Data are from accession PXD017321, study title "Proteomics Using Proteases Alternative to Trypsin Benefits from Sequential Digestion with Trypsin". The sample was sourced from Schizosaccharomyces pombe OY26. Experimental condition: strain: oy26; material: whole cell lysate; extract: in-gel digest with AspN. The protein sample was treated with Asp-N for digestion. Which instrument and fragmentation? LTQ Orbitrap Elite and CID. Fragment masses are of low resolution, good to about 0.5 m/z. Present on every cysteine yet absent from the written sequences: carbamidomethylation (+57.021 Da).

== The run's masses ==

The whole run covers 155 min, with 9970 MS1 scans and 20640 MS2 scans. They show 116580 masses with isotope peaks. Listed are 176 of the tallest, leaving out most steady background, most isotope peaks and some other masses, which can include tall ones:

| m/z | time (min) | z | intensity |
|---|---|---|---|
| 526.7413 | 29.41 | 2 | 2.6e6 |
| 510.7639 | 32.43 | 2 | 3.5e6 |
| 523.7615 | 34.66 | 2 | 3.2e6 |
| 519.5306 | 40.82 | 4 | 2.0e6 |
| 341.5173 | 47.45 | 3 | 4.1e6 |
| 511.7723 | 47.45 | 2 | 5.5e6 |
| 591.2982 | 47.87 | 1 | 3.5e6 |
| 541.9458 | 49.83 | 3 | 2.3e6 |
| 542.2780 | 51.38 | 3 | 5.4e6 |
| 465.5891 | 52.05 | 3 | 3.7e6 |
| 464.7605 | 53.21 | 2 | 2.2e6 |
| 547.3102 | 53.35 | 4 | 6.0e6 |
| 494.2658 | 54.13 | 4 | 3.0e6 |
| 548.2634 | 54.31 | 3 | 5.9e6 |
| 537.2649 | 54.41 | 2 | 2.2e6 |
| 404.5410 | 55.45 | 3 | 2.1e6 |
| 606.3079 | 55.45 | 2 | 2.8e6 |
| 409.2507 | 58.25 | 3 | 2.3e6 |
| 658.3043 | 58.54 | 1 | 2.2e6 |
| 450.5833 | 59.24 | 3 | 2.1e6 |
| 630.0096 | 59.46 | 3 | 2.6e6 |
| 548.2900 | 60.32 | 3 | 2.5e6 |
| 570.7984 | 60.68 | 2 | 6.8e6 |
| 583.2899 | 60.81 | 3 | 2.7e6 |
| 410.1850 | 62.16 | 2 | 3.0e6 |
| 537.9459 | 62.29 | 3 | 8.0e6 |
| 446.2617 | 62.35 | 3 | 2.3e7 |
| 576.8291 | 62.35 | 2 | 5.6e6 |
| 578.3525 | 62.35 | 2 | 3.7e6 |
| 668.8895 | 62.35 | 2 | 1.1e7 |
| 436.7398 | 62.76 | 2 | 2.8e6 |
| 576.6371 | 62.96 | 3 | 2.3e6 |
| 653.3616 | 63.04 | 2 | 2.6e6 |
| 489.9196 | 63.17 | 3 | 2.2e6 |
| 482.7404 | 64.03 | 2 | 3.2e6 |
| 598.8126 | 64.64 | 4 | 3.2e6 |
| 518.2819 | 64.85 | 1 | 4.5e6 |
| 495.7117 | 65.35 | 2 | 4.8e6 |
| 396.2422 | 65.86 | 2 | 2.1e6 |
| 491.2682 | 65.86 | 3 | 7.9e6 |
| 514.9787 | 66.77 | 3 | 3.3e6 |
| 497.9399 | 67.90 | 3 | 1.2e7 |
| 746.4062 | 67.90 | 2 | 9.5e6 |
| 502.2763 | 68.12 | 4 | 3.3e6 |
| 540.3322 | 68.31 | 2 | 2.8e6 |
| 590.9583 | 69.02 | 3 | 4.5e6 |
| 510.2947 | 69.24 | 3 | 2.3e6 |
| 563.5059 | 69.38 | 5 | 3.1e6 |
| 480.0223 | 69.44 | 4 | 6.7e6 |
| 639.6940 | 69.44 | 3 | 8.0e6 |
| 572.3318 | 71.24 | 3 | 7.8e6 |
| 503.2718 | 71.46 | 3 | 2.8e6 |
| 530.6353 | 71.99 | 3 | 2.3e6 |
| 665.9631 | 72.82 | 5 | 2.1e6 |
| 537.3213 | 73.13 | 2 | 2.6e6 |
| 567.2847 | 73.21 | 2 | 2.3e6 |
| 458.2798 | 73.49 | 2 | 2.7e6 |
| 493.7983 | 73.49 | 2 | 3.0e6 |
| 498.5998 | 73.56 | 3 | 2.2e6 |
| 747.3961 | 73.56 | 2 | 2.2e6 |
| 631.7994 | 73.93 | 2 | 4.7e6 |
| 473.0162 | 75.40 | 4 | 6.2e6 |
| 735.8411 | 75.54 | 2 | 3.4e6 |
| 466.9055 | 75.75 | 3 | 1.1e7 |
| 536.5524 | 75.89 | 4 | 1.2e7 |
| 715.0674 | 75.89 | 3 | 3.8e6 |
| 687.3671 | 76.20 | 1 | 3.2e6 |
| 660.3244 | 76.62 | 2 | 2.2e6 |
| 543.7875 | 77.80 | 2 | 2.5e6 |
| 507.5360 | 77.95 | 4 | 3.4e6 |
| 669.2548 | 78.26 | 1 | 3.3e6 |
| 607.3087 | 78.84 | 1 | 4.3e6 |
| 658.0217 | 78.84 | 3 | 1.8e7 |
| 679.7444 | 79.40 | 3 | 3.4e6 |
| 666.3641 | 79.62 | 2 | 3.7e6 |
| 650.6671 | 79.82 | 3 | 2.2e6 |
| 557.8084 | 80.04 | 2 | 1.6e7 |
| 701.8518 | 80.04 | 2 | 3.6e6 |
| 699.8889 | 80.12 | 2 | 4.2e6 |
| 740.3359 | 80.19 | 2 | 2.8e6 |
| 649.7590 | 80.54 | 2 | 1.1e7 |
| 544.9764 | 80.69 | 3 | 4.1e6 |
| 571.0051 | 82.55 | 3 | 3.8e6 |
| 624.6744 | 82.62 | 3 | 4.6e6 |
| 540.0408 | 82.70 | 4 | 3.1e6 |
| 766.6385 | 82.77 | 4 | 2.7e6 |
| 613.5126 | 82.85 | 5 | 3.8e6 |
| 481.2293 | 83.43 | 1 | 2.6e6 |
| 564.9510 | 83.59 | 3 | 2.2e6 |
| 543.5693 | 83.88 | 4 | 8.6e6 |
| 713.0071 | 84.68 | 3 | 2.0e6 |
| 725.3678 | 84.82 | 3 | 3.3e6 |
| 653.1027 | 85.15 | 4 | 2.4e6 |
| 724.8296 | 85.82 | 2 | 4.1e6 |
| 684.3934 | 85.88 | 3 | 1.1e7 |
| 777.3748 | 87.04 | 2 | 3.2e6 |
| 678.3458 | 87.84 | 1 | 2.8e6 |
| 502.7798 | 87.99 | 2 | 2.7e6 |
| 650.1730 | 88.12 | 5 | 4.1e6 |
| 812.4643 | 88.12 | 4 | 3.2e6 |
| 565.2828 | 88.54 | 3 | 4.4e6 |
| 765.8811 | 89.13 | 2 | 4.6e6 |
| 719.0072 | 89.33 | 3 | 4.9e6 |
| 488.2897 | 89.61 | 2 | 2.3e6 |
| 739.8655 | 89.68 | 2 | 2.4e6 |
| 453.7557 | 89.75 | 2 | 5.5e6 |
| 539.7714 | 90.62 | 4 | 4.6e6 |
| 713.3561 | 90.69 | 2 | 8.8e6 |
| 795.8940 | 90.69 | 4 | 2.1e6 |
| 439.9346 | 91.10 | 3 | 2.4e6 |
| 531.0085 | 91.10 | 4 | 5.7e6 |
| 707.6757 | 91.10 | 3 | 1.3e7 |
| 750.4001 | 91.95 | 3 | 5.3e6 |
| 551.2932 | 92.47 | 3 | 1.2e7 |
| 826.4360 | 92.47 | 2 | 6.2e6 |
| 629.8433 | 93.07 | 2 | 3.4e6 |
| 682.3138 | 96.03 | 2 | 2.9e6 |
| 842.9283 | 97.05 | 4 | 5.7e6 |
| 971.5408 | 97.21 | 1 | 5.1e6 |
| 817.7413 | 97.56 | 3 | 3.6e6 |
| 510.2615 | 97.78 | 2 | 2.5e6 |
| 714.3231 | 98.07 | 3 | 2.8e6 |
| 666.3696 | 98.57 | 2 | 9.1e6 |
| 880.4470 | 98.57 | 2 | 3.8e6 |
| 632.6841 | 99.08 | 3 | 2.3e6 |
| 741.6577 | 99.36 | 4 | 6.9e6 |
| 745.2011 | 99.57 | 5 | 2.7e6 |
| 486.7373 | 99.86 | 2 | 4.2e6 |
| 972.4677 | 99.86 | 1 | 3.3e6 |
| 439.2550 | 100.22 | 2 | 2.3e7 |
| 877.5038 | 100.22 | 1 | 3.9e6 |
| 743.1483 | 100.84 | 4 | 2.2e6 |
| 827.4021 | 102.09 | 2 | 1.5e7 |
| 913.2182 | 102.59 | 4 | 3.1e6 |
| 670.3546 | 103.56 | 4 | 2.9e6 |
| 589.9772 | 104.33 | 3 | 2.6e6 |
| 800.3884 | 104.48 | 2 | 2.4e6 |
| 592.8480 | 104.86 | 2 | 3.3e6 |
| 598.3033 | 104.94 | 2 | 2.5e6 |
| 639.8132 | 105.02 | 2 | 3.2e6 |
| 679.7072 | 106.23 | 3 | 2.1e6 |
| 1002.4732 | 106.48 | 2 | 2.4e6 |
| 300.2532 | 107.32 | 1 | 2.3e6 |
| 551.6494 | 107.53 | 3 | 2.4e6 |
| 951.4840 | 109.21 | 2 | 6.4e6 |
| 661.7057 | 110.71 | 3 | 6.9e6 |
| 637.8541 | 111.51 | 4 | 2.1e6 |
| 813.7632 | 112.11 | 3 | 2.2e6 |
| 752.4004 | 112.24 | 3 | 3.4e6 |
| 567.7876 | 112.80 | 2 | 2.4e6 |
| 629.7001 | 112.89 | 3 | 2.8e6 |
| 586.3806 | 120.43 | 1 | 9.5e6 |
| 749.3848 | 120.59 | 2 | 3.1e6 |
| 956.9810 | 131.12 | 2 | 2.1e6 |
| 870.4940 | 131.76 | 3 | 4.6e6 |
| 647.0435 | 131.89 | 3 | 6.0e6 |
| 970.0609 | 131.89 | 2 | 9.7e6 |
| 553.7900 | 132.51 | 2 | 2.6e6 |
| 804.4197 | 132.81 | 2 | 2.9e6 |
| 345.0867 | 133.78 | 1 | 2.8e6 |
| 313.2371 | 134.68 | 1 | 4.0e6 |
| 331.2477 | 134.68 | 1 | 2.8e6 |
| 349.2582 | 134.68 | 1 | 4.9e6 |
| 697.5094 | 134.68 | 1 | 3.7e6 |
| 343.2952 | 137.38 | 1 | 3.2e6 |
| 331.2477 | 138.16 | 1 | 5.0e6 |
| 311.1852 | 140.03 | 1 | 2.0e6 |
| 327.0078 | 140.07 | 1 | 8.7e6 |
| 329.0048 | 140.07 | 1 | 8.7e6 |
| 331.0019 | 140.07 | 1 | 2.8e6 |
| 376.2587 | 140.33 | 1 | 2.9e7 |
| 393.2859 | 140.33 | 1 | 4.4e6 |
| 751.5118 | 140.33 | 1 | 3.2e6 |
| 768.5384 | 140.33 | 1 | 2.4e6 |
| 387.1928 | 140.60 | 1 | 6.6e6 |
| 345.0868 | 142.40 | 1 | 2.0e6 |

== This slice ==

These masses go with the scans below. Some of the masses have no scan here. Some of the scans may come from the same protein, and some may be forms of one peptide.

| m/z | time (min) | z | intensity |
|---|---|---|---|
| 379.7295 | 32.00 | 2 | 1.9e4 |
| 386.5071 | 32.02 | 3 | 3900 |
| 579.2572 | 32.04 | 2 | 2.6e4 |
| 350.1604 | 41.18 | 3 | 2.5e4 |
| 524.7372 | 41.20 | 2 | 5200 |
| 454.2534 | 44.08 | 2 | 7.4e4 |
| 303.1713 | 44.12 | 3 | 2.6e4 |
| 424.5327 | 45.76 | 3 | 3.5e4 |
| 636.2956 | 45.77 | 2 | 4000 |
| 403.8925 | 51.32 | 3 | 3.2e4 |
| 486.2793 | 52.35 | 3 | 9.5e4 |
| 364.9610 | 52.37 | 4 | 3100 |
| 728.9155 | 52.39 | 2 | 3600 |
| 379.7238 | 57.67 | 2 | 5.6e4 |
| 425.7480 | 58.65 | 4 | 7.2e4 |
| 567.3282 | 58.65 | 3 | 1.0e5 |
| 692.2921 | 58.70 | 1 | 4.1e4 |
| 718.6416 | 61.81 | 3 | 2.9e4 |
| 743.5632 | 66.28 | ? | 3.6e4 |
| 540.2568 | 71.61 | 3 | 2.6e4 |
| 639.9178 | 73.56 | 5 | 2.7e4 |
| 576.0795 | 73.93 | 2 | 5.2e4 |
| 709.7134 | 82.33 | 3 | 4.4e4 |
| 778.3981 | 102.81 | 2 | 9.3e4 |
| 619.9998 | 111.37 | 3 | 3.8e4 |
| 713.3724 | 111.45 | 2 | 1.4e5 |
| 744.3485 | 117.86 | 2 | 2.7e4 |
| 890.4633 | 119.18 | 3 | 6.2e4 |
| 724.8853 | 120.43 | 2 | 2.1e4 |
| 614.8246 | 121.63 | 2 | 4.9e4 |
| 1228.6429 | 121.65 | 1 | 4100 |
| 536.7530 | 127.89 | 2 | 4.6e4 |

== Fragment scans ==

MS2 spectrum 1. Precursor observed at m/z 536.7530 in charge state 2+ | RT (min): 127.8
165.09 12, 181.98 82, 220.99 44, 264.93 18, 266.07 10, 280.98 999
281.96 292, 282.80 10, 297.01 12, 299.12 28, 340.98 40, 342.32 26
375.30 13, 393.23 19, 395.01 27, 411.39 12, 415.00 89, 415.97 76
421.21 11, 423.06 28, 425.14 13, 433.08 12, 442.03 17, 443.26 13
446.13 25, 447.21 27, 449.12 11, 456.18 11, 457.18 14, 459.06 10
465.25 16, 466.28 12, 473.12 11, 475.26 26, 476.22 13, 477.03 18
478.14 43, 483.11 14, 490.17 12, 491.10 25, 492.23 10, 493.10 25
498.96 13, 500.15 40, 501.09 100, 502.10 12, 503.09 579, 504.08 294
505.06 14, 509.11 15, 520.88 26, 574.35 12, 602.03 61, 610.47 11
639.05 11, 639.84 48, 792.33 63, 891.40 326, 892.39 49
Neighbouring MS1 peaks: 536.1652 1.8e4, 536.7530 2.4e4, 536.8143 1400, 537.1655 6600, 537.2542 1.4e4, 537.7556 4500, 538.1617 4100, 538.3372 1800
Fragment ions:
y1 +Y 181.98
y2 +V 280.98
b7 792.33
b8 +V 891.40
b8 13C 892.39
First choice: DPVDFFAVY, more likely than not

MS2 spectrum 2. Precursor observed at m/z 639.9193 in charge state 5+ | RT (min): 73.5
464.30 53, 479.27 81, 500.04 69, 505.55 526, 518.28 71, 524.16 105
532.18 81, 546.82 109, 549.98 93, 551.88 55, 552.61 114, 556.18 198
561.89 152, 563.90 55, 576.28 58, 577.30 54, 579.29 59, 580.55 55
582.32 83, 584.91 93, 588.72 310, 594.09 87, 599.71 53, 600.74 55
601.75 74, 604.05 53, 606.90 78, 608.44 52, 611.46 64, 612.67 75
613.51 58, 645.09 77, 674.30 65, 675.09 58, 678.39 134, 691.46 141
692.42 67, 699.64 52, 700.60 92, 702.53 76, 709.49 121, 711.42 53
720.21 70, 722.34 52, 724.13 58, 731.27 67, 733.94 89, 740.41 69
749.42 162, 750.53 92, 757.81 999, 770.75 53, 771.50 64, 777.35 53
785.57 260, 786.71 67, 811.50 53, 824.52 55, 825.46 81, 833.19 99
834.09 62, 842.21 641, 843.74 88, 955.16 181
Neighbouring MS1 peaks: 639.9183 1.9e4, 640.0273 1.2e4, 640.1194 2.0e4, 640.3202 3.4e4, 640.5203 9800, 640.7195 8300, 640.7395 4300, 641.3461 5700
Fragment ions:
y4 479.27
y6 +PD 691.46
y10 2+ 588.72
y13 2+ +PQI 757.81
b15 2+ 785.57
b15 3+ 524.16
b16 2+ +L 842.21
b16 3+ 561.89
y5 or b17 3+ 594.09
y6 13C 692.42
First choice: DGHGGDKVAKWCGSNLPQILEKNPDFQKG, highly likely

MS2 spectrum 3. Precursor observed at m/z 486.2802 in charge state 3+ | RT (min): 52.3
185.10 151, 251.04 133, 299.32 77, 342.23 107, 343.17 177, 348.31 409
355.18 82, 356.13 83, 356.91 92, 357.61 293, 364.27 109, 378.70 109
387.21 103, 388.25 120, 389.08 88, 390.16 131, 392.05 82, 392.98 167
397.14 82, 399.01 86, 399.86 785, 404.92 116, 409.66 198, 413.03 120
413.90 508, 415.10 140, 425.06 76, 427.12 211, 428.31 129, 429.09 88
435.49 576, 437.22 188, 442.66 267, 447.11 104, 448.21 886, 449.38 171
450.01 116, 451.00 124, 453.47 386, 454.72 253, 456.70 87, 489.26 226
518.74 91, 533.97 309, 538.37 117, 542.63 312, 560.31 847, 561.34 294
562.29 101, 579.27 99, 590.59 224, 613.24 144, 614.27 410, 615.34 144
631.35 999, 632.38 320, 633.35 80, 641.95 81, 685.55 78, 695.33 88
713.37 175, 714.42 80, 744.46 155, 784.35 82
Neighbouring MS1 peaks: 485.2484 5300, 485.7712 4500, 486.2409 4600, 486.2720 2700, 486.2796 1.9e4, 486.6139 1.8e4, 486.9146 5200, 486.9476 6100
Fragment ions:
y3 +NRV 388.25
y4 +T 489.26
y5 +A 560.31
y6 +A 631.35
y7 +I 744.46
y12 3+ 448.21
b3 +DDR 387.21
b5 +VK 614.27
b6 +V 713.37
b7 2+ +I 413.90
b6-H2O 695.33
b6-H2O 2+ 348.31
y5 13C 561.34
b5 13C 615.34
y6 13C 632.38
b6 13C 714.42
First choice: DDRVKVIAATNRV, almost certain

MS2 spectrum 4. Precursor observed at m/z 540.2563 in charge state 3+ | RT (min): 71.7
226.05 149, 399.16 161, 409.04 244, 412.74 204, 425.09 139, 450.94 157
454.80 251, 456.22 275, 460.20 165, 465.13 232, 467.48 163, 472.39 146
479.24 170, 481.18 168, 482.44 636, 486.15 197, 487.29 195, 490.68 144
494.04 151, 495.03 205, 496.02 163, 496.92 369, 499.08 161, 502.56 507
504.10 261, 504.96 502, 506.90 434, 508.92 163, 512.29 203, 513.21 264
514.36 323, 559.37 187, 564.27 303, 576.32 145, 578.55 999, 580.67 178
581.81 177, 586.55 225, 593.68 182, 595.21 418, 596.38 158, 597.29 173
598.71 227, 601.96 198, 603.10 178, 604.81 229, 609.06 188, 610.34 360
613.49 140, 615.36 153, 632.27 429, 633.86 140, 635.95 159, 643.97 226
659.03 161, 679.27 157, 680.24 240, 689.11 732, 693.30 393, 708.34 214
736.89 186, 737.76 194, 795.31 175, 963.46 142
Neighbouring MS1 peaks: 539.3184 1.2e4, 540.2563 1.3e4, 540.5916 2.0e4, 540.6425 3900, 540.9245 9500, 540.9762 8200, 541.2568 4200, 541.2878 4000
Fragment ions:
y5 564.27
y6 +E 693.30
y7 2+ +M 412.74
y8 2+ +S 456.22
y9 2+ +L 513.21
y11 2+ +AI 604.81
b6 595.21
b7 +L 708.34
b8 +S 795.31
b14 2+ 736.89
b9-H2O 2+ 454.80
b6 13C 596.38
First choice: DAHSAILSMECSAVK, almost certain

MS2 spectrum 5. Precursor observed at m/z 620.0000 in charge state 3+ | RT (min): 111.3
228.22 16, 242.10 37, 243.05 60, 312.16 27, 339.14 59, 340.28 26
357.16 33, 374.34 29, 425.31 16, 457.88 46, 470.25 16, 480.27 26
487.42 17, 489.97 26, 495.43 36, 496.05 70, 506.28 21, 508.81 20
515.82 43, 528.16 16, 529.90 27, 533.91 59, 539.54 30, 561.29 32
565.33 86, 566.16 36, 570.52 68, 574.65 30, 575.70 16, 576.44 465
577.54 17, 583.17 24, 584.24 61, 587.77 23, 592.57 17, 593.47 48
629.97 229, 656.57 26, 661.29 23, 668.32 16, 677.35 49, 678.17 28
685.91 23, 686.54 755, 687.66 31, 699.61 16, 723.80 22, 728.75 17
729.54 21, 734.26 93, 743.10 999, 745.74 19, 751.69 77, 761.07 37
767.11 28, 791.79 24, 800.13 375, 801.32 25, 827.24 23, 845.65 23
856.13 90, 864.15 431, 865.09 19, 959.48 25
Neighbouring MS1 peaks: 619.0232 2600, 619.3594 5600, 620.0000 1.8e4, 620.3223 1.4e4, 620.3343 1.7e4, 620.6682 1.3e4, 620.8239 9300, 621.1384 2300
Fragment ions:
y3 +NQL 374.34
b9 2+ 565.33
b10 2+ +E 629.97
b11 2+ +L 686.54
b12 2+ +L 743.10
b13 2+ +N 800.13
b14 2+ +Q 864.15
b14 3+ 576.44
b12-H2O 2+ or b12-NH3 2+ 734.26
First choice: DREVQRTMLELLNQL, almost certain

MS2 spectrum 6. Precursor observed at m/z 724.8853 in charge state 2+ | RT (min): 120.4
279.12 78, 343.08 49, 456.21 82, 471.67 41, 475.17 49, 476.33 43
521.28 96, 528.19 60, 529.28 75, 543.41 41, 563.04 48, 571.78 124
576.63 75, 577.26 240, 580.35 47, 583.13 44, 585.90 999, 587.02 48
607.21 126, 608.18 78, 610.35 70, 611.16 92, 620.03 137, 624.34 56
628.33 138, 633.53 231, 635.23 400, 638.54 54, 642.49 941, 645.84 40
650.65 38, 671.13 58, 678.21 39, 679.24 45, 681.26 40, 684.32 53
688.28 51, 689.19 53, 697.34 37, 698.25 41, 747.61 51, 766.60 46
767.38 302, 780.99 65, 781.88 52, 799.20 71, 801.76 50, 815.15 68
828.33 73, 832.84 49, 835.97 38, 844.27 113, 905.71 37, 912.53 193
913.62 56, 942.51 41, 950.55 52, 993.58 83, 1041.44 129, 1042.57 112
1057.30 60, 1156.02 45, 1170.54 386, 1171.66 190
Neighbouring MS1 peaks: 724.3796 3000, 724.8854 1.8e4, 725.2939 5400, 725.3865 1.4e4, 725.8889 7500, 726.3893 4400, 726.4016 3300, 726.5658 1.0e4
Fragment ions:
y2 +LF 279.12
y8 993.58
y11 2+ +GGL 611.16
b4 343.08
b5 +L 456.21
b9 912.53
b10 +E 1041.44
b10 2+ 521.28
b11 +E 1170.54
b11 2+ 585.90
b12 2+ +L 642.49
b9 13C 913.62
b11 13C 1171.66
First choice: DIGGLSKQIEELF, almost certain

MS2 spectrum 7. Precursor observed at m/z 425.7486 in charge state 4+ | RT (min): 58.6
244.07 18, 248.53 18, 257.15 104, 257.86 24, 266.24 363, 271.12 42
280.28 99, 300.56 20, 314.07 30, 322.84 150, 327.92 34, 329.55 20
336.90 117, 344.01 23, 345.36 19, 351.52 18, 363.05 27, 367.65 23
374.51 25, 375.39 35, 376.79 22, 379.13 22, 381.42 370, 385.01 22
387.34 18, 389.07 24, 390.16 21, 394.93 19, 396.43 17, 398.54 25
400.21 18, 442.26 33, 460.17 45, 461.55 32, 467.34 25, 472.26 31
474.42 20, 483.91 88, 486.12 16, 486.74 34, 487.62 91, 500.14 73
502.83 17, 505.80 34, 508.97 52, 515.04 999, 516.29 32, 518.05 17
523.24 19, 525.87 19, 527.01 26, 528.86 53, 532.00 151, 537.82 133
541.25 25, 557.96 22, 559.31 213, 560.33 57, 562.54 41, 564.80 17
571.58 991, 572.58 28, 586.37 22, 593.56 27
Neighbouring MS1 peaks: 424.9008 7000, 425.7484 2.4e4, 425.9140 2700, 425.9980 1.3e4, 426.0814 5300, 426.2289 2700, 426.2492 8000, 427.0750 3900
Fragment ions:
y6 586.37
y12 2+ 571.58
y12 3+ 381.42
b4 460.17
b5 +V 559.31
b5 2+ 280.28
b6 2+ +L 336.90
b16 3+ 537.82
y11 2+ or y5 515.04
b5 13C 560.33
First choice: DSRTVLGSKGIAKPLSA, almost certain

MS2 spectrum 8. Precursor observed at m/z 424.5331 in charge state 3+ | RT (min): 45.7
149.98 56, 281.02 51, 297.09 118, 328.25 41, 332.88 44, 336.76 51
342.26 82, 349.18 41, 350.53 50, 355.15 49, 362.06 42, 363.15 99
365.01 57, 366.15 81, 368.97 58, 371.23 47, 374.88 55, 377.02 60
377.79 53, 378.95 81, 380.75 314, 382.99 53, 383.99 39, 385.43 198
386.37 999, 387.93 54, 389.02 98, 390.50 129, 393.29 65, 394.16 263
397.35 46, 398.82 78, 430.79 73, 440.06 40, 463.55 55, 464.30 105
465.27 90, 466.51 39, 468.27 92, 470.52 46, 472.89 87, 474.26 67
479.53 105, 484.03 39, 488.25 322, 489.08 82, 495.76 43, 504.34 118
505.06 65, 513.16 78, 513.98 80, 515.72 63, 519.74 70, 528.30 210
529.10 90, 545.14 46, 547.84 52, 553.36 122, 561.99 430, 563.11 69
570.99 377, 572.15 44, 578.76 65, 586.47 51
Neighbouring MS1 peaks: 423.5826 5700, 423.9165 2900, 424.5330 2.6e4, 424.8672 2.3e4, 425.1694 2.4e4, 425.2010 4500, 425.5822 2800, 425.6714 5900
Fragment ions:
y1 +M 149.98
y2 +F 297.09
y7 2+ 464.30
y8 2+ +K 528.30
y9 3+ +T 386.37
b8 2+ 488.25
b9 2+ +F 561.99
First choice: DTKINHEHFM, almost certain

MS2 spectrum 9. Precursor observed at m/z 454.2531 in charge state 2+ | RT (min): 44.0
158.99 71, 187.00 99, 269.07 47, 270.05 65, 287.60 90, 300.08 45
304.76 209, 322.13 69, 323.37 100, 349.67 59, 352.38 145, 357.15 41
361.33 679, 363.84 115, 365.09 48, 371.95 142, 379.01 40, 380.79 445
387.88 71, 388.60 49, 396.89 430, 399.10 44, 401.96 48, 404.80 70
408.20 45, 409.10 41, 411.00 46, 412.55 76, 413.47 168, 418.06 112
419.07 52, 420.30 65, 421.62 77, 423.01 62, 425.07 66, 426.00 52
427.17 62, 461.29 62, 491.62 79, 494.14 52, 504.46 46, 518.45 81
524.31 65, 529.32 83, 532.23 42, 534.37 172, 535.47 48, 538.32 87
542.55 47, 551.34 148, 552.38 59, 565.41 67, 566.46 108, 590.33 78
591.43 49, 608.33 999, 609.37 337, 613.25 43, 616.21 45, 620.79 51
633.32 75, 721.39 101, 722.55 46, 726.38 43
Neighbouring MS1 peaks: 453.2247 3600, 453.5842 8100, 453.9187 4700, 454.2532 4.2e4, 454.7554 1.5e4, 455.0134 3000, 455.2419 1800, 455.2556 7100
Fragment ions:
y2 +RF 322.13
y4 +TK 551.34
y5 +G 608.33
y5 2+ 304.76
y6 +I 721.39
y6 2+ 361.33
y7 2+ +A 396.89
b2 +DA 187.00
b3 +I 300.08
b4 +G 357.15
b7 2+ +TKR 371.95
y4-NH3 534.37
y5-H2O 590.33
y6-H2O 2+ 352.38
a2 158.99
y4-NH3 13C 535.47
y4 13C 552.38
y5 13C 609.37
y6 13C 722.55
First choice: DAIGTKRF, highly likely

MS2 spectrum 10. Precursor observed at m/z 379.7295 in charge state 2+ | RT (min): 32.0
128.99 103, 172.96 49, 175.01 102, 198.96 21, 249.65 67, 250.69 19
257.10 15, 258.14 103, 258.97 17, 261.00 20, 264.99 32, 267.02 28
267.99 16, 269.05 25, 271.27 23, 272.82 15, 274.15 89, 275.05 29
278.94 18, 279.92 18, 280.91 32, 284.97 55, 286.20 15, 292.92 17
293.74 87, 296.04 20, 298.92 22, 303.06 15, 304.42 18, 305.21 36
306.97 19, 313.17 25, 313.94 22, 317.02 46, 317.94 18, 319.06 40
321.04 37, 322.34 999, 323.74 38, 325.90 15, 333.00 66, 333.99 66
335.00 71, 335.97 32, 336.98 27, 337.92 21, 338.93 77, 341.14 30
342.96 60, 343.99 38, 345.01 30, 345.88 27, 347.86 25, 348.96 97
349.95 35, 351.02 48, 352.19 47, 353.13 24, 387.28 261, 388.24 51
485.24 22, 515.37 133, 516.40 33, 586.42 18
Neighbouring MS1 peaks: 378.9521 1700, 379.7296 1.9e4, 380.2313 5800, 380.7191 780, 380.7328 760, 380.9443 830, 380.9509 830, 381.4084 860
Fragment ions:
y1 +R 175.01
y2 +V 274.15
y3 +L 387.28
y4 +K 515.37
y4 2+ 258.14
y5 2+ +A 293.74
y6 2+ +G 322.34
b2 +DG 172.96
b5 +AKL 485.24
y3 13C 388.24
y4 13C 516.40
First choice: DGAKLVR, almost certain

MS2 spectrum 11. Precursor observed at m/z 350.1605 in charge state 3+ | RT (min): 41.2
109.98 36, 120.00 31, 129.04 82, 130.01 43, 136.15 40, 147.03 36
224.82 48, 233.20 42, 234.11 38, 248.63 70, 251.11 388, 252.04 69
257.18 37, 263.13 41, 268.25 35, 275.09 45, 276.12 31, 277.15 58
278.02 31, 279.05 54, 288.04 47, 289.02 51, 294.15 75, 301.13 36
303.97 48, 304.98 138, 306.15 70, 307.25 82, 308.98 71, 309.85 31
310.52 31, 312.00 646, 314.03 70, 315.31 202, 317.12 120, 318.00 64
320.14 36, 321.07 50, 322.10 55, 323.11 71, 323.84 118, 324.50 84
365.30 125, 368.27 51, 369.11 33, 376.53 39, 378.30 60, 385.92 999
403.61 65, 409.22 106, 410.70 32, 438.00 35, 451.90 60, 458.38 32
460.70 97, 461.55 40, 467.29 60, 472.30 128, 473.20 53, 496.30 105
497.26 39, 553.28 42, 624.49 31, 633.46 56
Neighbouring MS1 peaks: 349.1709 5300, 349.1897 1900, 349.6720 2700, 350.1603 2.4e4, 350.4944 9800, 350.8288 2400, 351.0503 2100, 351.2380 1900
Fragment ions:
y2 +FK 294.15
y3 +A 365.30
y4 +M 496.30
y5 +H 633.46
y5 2+ 317.12
y6 2+ +H 385.92
y7 3+ +Y 312.00
b2 +DY 279.05
b4 +HH 553.28
y1-H2O 129.04
a2 251.11
imm(Y) 136.15
y4 13C 497.26
First choice: DYHHMAFK, almost certain

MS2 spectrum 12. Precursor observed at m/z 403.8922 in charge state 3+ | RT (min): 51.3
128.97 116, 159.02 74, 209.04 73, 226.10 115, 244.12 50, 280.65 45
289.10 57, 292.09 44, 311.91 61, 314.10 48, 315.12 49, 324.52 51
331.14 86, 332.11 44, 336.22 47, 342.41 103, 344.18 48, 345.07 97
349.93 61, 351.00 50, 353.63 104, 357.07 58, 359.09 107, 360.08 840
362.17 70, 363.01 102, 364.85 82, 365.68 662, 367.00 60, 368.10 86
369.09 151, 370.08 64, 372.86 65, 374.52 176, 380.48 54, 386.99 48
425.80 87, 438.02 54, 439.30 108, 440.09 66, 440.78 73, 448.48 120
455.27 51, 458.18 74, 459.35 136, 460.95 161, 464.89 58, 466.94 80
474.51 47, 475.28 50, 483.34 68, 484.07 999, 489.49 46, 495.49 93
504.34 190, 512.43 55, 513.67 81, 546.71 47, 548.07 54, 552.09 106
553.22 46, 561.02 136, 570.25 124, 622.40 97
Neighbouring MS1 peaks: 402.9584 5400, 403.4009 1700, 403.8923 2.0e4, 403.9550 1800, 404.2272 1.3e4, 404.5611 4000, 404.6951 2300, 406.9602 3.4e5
Fragment ions:
y4 459.35
y5 +Y 622.40
y8 2+ +SAW 484.07
y9 3+ +K 365.68
b2 +DK 244.12
b8 2+ 504.34
b9 2+ +I 561.02
b9 3+ 374.52
b2-H2O 226.10
b5-H2O 570.25
b8-H2O 2+ 495.49
y3 or b3 331.14
imm(W) 159.02
First choice: DKSAWYKKIA, almost certain

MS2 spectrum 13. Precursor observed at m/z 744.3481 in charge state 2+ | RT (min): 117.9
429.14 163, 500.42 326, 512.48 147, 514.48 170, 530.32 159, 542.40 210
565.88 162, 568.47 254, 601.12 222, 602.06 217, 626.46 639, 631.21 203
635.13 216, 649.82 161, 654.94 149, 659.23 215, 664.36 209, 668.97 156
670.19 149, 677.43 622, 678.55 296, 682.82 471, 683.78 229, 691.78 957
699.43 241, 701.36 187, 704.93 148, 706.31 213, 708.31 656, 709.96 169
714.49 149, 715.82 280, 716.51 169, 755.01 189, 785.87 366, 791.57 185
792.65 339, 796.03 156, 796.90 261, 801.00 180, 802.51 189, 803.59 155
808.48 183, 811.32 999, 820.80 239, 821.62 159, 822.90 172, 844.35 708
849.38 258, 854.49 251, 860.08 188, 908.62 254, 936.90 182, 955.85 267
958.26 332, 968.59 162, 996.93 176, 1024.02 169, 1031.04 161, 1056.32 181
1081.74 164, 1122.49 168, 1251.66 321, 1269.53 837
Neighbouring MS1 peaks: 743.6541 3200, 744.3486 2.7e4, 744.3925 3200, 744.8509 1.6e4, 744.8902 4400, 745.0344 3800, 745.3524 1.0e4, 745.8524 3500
Fragment ions:
y5 568.47
y7 +NE 811.32
y8 +F 958.26
b5 530.32
b6 +F 677.43
b10 1122.49
b11 +F 1269.53
b6-H2O 659.23
b6 13C 678.55
First choice: DEATLFNETTFIS, almost certain

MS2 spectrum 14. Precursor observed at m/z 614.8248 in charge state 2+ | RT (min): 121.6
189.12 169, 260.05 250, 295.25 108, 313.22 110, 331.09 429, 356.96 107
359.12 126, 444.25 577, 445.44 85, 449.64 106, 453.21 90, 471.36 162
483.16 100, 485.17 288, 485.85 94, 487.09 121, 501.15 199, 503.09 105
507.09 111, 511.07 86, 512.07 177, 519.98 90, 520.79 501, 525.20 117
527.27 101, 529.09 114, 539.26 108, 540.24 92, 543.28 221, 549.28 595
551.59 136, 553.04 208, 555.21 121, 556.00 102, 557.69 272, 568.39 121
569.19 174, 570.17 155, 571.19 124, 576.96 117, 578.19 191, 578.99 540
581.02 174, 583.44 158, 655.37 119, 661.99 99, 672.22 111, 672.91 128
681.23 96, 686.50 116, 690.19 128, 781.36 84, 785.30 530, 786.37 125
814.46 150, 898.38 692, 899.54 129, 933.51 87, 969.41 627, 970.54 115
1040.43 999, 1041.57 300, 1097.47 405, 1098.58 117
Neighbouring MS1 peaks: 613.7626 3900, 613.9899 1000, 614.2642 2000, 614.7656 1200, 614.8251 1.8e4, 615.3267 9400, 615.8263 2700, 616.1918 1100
Fragment ions:
y2 +GI 189.12
y3 +A 260.05
y4 +A 331.09
y5 +L 444.25
y8 +QEI 814.46
b5 543.28
b6 +E 672.22
b7 +I 785.30
b8 +L 898.38
b9 +A 969.41
b10 +A 1040.43
b11 +G 1097.47
y4-H2O 313.22
b5-H2O 525.20
y5 13C 445.44
b7 13C 786.37
b8 13C 899.54
b9 13C 970.54
b10 13C 1041.57
b11 13C 1098.58
First choice: DGIEQEILAAGI, almost certain

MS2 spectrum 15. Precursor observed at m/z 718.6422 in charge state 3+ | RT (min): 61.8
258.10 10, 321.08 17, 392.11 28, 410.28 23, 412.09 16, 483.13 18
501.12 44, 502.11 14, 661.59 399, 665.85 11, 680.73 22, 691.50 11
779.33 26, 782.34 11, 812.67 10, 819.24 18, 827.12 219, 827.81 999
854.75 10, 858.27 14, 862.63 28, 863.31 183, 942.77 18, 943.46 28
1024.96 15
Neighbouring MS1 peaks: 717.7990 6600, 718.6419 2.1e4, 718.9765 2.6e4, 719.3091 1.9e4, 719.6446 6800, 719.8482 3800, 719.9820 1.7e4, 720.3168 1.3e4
Fragment ions:
y14 2+ 779.33
y15 2+ +P 827.81
y16 2+ +A 863.31
y18 3+ +PC 661.59
y19 3+ +G 680.73
b5 501.12
b5 13C 502.11
First choice: DGPCAPPEYAENHGPGWRSG, highly likely

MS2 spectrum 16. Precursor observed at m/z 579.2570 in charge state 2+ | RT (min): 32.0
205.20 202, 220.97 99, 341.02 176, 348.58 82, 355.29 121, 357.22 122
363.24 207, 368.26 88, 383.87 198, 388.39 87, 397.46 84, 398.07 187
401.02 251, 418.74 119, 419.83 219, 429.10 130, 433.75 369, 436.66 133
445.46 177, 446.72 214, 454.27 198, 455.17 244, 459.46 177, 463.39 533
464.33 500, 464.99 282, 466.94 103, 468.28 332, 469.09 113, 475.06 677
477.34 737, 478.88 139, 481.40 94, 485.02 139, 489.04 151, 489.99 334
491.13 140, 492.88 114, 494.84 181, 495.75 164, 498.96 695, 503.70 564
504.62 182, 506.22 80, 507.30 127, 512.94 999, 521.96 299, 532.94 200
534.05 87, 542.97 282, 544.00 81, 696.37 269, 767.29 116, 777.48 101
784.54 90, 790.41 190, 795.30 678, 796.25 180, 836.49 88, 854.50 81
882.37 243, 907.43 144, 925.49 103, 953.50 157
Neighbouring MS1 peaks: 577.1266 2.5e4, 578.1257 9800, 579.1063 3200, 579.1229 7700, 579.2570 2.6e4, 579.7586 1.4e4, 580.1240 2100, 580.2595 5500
Fragment ions:
y2 +AD 205.20
y4 +SA 363.24
y8 790.41
y10 2+ +DH 521.96
b3 +DDH 368.26
b6 +KEA 696.37
b7 +V 795.30
b8 +S 882.37
b9 +A 953.50
b9 2+ 477.34
a4 or b9-H2O 2+ 468.28
b10 2+ or y10-H2O 2+ 512.94
b7 13C 796.25
First choice: DDHKEAVSAAD, almost certain

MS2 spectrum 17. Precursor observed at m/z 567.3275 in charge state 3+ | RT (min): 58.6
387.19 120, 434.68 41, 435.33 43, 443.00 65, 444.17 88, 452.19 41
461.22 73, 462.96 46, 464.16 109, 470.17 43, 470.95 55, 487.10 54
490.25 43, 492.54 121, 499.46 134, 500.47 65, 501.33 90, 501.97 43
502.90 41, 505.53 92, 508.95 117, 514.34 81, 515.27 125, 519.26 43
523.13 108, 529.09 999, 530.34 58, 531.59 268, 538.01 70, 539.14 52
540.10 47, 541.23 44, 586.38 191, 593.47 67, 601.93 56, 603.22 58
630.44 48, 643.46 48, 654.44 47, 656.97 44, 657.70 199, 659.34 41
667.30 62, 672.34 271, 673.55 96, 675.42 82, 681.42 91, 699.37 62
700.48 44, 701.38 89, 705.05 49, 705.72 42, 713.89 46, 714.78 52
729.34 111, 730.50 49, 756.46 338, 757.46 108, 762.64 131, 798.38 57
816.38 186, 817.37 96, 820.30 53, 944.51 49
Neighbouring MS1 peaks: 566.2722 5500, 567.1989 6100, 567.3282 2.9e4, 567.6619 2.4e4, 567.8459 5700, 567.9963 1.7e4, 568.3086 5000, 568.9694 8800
Fragment ions:
y4 387.19
y5 +K 515.27
y6 +A 586.38
y7 +I 699.37
y8 +G 756.46
y16 3+ 529.09
b6 672.34
b7 +G 729.34
b8 +S 816.38
b9 +K 944.51
b10 2+ +G 501.33
b15 2+ 762.64
b15 3+ 508.95
y7-H2O 681.42
b8-H2O 798.38
a7 701.38
b7 13C 730.50
y8 13C 757.46
b8 13C 817.37
First choice: DSRTVLGSKGIAKPLSA, almost certain

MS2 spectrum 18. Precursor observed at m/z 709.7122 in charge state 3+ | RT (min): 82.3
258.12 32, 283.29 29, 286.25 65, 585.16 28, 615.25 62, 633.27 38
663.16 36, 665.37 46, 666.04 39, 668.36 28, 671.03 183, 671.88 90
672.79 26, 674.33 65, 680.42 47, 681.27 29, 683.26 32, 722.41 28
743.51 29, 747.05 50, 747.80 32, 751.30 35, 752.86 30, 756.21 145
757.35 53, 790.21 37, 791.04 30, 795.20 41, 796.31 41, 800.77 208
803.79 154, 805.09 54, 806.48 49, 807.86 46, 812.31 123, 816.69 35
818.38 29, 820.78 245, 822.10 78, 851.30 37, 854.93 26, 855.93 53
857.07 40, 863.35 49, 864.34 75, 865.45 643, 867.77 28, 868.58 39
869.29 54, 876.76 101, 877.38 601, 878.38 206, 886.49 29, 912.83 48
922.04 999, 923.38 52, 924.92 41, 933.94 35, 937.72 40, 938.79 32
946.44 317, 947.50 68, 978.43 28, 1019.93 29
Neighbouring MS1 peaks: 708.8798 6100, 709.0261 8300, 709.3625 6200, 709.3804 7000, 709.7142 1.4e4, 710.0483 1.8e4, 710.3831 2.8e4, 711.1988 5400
Fragment ions:
y14 2+ 865.45
b3 +DGI 286.25
b8 886.49
b16 2+ 946.44
a3 258.12
y13 2+ or b14 2+ 800.77
First choice: DGILEVQMRKSKTLQYFA, almost certain

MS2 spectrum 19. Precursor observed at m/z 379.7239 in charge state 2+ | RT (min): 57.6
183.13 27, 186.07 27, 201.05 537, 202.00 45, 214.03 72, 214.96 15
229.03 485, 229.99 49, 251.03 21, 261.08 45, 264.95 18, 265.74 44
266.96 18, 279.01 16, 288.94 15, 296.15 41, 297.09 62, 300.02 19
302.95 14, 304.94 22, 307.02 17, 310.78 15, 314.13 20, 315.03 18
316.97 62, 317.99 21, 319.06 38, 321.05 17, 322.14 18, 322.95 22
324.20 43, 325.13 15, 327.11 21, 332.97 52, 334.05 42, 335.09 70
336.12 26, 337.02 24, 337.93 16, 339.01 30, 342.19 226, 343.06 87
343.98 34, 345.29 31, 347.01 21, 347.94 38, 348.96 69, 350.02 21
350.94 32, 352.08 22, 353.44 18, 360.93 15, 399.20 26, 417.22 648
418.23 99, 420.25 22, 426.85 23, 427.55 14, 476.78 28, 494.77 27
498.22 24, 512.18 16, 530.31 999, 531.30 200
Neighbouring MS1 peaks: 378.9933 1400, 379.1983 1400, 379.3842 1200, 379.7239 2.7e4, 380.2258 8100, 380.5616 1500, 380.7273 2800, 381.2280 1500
Fragment ions:
y2 +NK 261.08
y4 +GV 417.22
y5 +I 530.31
b2 +DL 229.03
b3 +I 342.19
b5 +GV 498.22
b3-H2O 324.20
a2 201.05
y4 13C 418.23
y5 13C 531.30
First choice: DLIGVNK, almost certain

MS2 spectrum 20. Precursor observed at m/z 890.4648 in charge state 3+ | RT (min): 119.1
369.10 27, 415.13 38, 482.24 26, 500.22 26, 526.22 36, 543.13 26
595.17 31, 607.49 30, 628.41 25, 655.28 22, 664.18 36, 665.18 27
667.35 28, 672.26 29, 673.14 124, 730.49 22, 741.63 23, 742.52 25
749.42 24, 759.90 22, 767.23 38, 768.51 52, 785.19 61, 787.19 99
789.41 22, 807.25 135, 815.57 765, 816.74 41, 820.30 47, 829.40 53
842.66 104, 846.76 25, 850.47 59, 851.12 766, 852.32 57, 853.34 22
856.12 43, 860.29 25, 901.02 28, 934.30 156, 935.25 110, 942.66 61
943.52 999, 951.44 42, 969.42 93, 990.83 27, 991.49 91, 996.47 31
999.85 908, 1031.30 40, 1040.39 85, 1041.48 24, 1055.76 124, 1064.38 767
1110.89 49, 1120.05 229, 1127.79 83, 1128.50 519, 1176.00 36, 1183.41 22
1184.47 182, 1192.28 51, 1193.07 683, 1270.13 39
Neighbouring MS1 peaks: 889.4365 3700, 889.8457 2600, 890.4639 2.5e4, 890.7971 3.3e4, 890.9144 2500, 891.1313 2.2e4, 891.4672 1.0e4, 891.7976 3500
Relative to scan 14, this peptide measures about 1440.74 Da heavier. Recurring here: scan 14's b5, b6, b7, b9 and b10.
Fragment ions:
y11 2+ 673.14
y12 2+ +D 730.49
y13 2+ +I 787.19
y14 2+ +G 815.57
y15 2+ +A 851.12
y18 2+ +ILA 999.85
y19 2+ +E 1064.38
y20 2+ +Q 1128.50
y21 2+ +E 1193.07
b4 415.13
b5 +Q 543.13
b6 +E 672.26
b7 +I 785.19
b9 +LA 969.42
b10 +A 1040.39
b7-H2O 767.23
b9-H2O 951.44
y17-H2O 2+ or y17-NH3 2+ 934.30
b10 13C 1041.48
First choice: DGIEQEILAAGIDELNSRTRLLEN, highly likely

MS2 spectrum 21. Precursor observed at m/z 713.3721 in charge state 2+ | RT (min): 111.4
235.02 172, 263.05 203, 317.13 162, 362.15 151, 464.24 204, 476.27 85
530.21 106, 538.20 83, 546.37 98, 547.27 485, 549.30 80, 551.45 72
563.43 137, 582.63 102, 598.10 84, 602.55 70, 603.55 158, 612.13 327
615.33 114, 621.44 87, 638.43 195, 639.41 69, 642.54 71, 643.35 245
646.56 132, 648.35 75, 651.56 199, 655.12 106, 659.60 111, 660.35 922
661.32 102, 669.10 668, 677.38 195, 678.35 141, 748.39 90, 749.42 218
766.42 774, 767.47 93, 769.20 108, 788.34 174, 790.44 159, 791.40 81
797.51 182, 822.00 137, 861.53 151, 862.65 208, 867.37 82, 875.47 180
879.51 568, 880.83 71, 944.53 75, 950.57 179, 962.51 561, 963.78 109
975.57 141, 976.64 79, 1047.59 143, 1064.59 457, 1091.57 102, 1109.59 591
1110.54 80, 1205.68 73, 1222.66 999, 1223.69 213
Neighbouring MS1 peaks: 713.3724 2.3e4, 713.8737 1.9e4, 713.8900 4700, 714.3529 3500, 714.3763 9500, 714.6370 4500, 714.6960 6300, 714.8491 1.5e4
Fragment ions:
y3 +LNA 317.13
y4 +F 464.24
y5 +S 551.45
y6 +S 638.43
y7 +K 766.42
y8 +L 879.51
y9 +A 950.57
y10 +N 1064.59
y11 2+ +V 582.63
b2 +DF 263.05
b3 +V 362.15
b4 +N 476.27
b5 +A 547.27
b6 +L 660.35
b7 +K 788.34
b8 +S 875.47
b9 +S 962.51
b10 +F 1109.59
b11 +L 1222.66
b11 2+ 612.13
b12 2+ +N 669.10
y7-H2O 748.39
y7-NH3 749.42
y8-H2O 861.53
y10-NH3 1047.59
b5-NH3 530.21
b6-H2O 642.54
b6-NH3 643.35
b9-H2O 944.53
b10-H2O 1091.57
b11-NH3 1205.68
y6 13C 639.41
b6 13C 661.32
y7 13C 767.47
b10 13C 1110.54
b11 13C 1223.69
First choice: DFVNALKSSFLNA, almost certain

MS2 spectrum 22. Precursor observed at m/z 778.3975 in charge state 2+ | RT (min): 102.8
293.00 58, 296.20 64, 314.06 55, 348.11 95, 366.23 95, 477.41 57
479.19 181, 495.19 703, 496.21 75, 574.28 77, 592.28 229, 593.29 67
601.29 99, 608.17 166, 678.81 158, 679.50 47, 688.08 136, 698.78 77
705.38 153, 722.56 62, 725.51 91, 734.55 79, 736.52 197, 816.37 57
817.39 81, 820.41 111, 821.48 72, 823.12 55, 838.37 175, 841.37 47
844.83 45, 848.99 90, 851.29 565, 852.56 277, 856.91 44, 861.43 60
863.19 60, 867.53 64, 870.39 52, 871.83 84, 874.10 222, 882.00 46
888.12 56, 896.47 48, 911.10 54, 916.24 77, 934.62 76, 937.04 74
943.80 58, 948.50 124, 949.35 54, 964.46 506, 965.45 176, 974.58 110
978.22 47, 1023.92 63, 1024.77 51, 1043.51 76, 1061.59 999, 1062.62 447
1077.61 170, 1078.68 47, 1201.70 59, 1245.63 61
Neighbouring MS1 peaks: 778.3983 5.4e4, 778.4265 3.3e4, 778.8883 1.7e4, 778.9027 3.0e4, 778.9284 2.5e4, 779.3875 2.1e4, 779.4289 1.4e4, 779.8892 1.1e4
Fragment ions:
y4 495.19
y5 +L 608.17
y6 +K 736.52
y7 +D 851.29
y8 +I 964.46
y9 +I 1077.61
b3 +DSY 366.23
b4 +L 479.19
b5 +I 592.28
b6 +I 705.38
b7 +D 820.41
b8 +K 948.50
b9 +L 1061.59
b11 +PS 1245.63
b12 2+ +E 688.08
b3-H2O 348.11
b5-H2O 574.28
b9-H2O 1043.51
y4 13C 496.21
b5 13C 593.29
b7 13C 821.48
b8 13C 949.35
y8 13C 965.45
b9 13C 1062.62
y9 13C 1078.68
First choice: DSYLIIDKLPSEY, almost certain

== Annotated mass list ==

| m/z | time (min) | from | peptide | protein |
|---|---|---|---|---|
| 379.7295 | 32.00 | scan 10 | DGAKLVR | tbp1 |
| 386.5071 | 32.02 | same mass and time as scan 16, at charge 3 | DDHKEAVSAAD | ptc3 |
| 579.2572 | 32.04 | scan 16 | DDHKEAVSAAD | ptc3 |
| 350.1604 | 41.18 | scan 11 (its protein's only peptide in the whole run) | DYHHMAFK | erg25 (rests on one peptide) |
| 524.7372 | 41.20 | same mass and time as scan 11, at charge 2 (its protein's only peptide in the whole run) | DYHHMAFK | erg25 (rests on one peptide) |
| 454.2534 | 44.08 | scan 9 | DAIGTKRF | tbp1 |
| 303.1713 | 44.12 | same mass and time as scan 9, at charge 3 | DAIGTKRF | tbp1 |
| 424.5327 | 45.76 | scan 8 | DTKINHEHFM | tbp1 |
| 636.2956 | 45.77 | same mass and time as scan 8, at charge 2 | DTKINHEHFM | tbp1 |
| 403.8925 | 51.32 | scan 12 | DKSAWYKKIA | ptc3 |
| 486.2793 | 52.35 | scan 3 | DDRVKVIAATNRV | tbp1 |
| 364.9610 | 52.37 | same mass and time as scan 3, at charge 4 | DDRVKVIAATNRV | tbp1 |
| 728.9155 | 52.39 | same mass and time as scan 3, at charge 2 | DDRVKVIAATNRV | tbp1 |
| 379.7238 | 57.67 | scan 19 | DLIGVNK | tbp1 |
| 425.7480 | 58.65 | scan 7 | DSRTVLGSKGIAKPLSA | ptc3 |
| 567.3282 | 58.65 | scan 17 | DSRTVLGSKGIAKPLSA | ptc3 |
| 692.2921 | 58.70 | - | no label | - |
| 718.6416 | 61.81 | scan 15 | DGPCAPPEYAENHGPGWRSG | ptc3 |
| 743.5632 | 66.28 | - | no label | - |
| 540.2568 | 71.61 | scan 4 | DAHSAILSMECSAVK | ptc3 |
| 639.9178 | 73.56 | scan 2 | DGHGGDKVAKWCGSNLPQILEKNPDFQKG | ptc3 |
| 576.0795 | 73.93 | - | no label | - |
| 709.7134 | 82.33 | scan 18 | DGILEVQMRKSKTLQYFA | tbp1 |
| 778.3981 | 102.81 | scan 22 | DSYLIIDKLPSEY | tbp1 |
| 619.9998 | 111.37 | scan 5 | DREVQRTMLELLNQL | tbp1 |
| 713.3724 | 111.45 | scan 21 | DFVNALKSSFLNA | ptc3 |
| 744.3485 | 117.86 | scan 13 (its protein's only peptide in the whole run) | DEATLFNETTFIS | svf1 (rests on one peptide) |
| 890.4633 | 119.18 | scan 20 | DGIEQEILAAGIDELNSRTRLLEN | tbp1 |
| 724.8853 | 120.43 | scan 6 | DIGGLSKQIEELF | tbp1 |
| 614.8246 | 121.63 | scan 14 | DGIEQEILAAGI | tbp1 |
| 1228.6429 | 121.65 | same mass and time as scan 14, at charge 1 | DGIEQEILAAGI | tbp1 |
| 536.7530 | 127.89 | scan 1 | DPVDFFAVY (uncertain) | ptc3, if the peptide is right |

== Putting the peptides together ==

- Scans 2, 4, 7, 12, 15, 16, 17 and 21: 7 peptides of Protein phosphatase 2C homolog 3 (ptc3, Q09173). These scans cover residues 38-52, 62-103, 139-155, 293-302, 309-328 and 404-414 of its 414 residues. Scan 1 may belong here too.
- Scans 3, 5, 6, 8, 9, 10, 14, 18, 19, 20 and 22: 11 peptides of 26S proteasome regulatory subunit 6A (tbp1, O14126). These scans cover residues 25-48, 148-167, 186-198, 262-268, 288-295, 302-316, 322-334 and 411-438 of its 438 residues.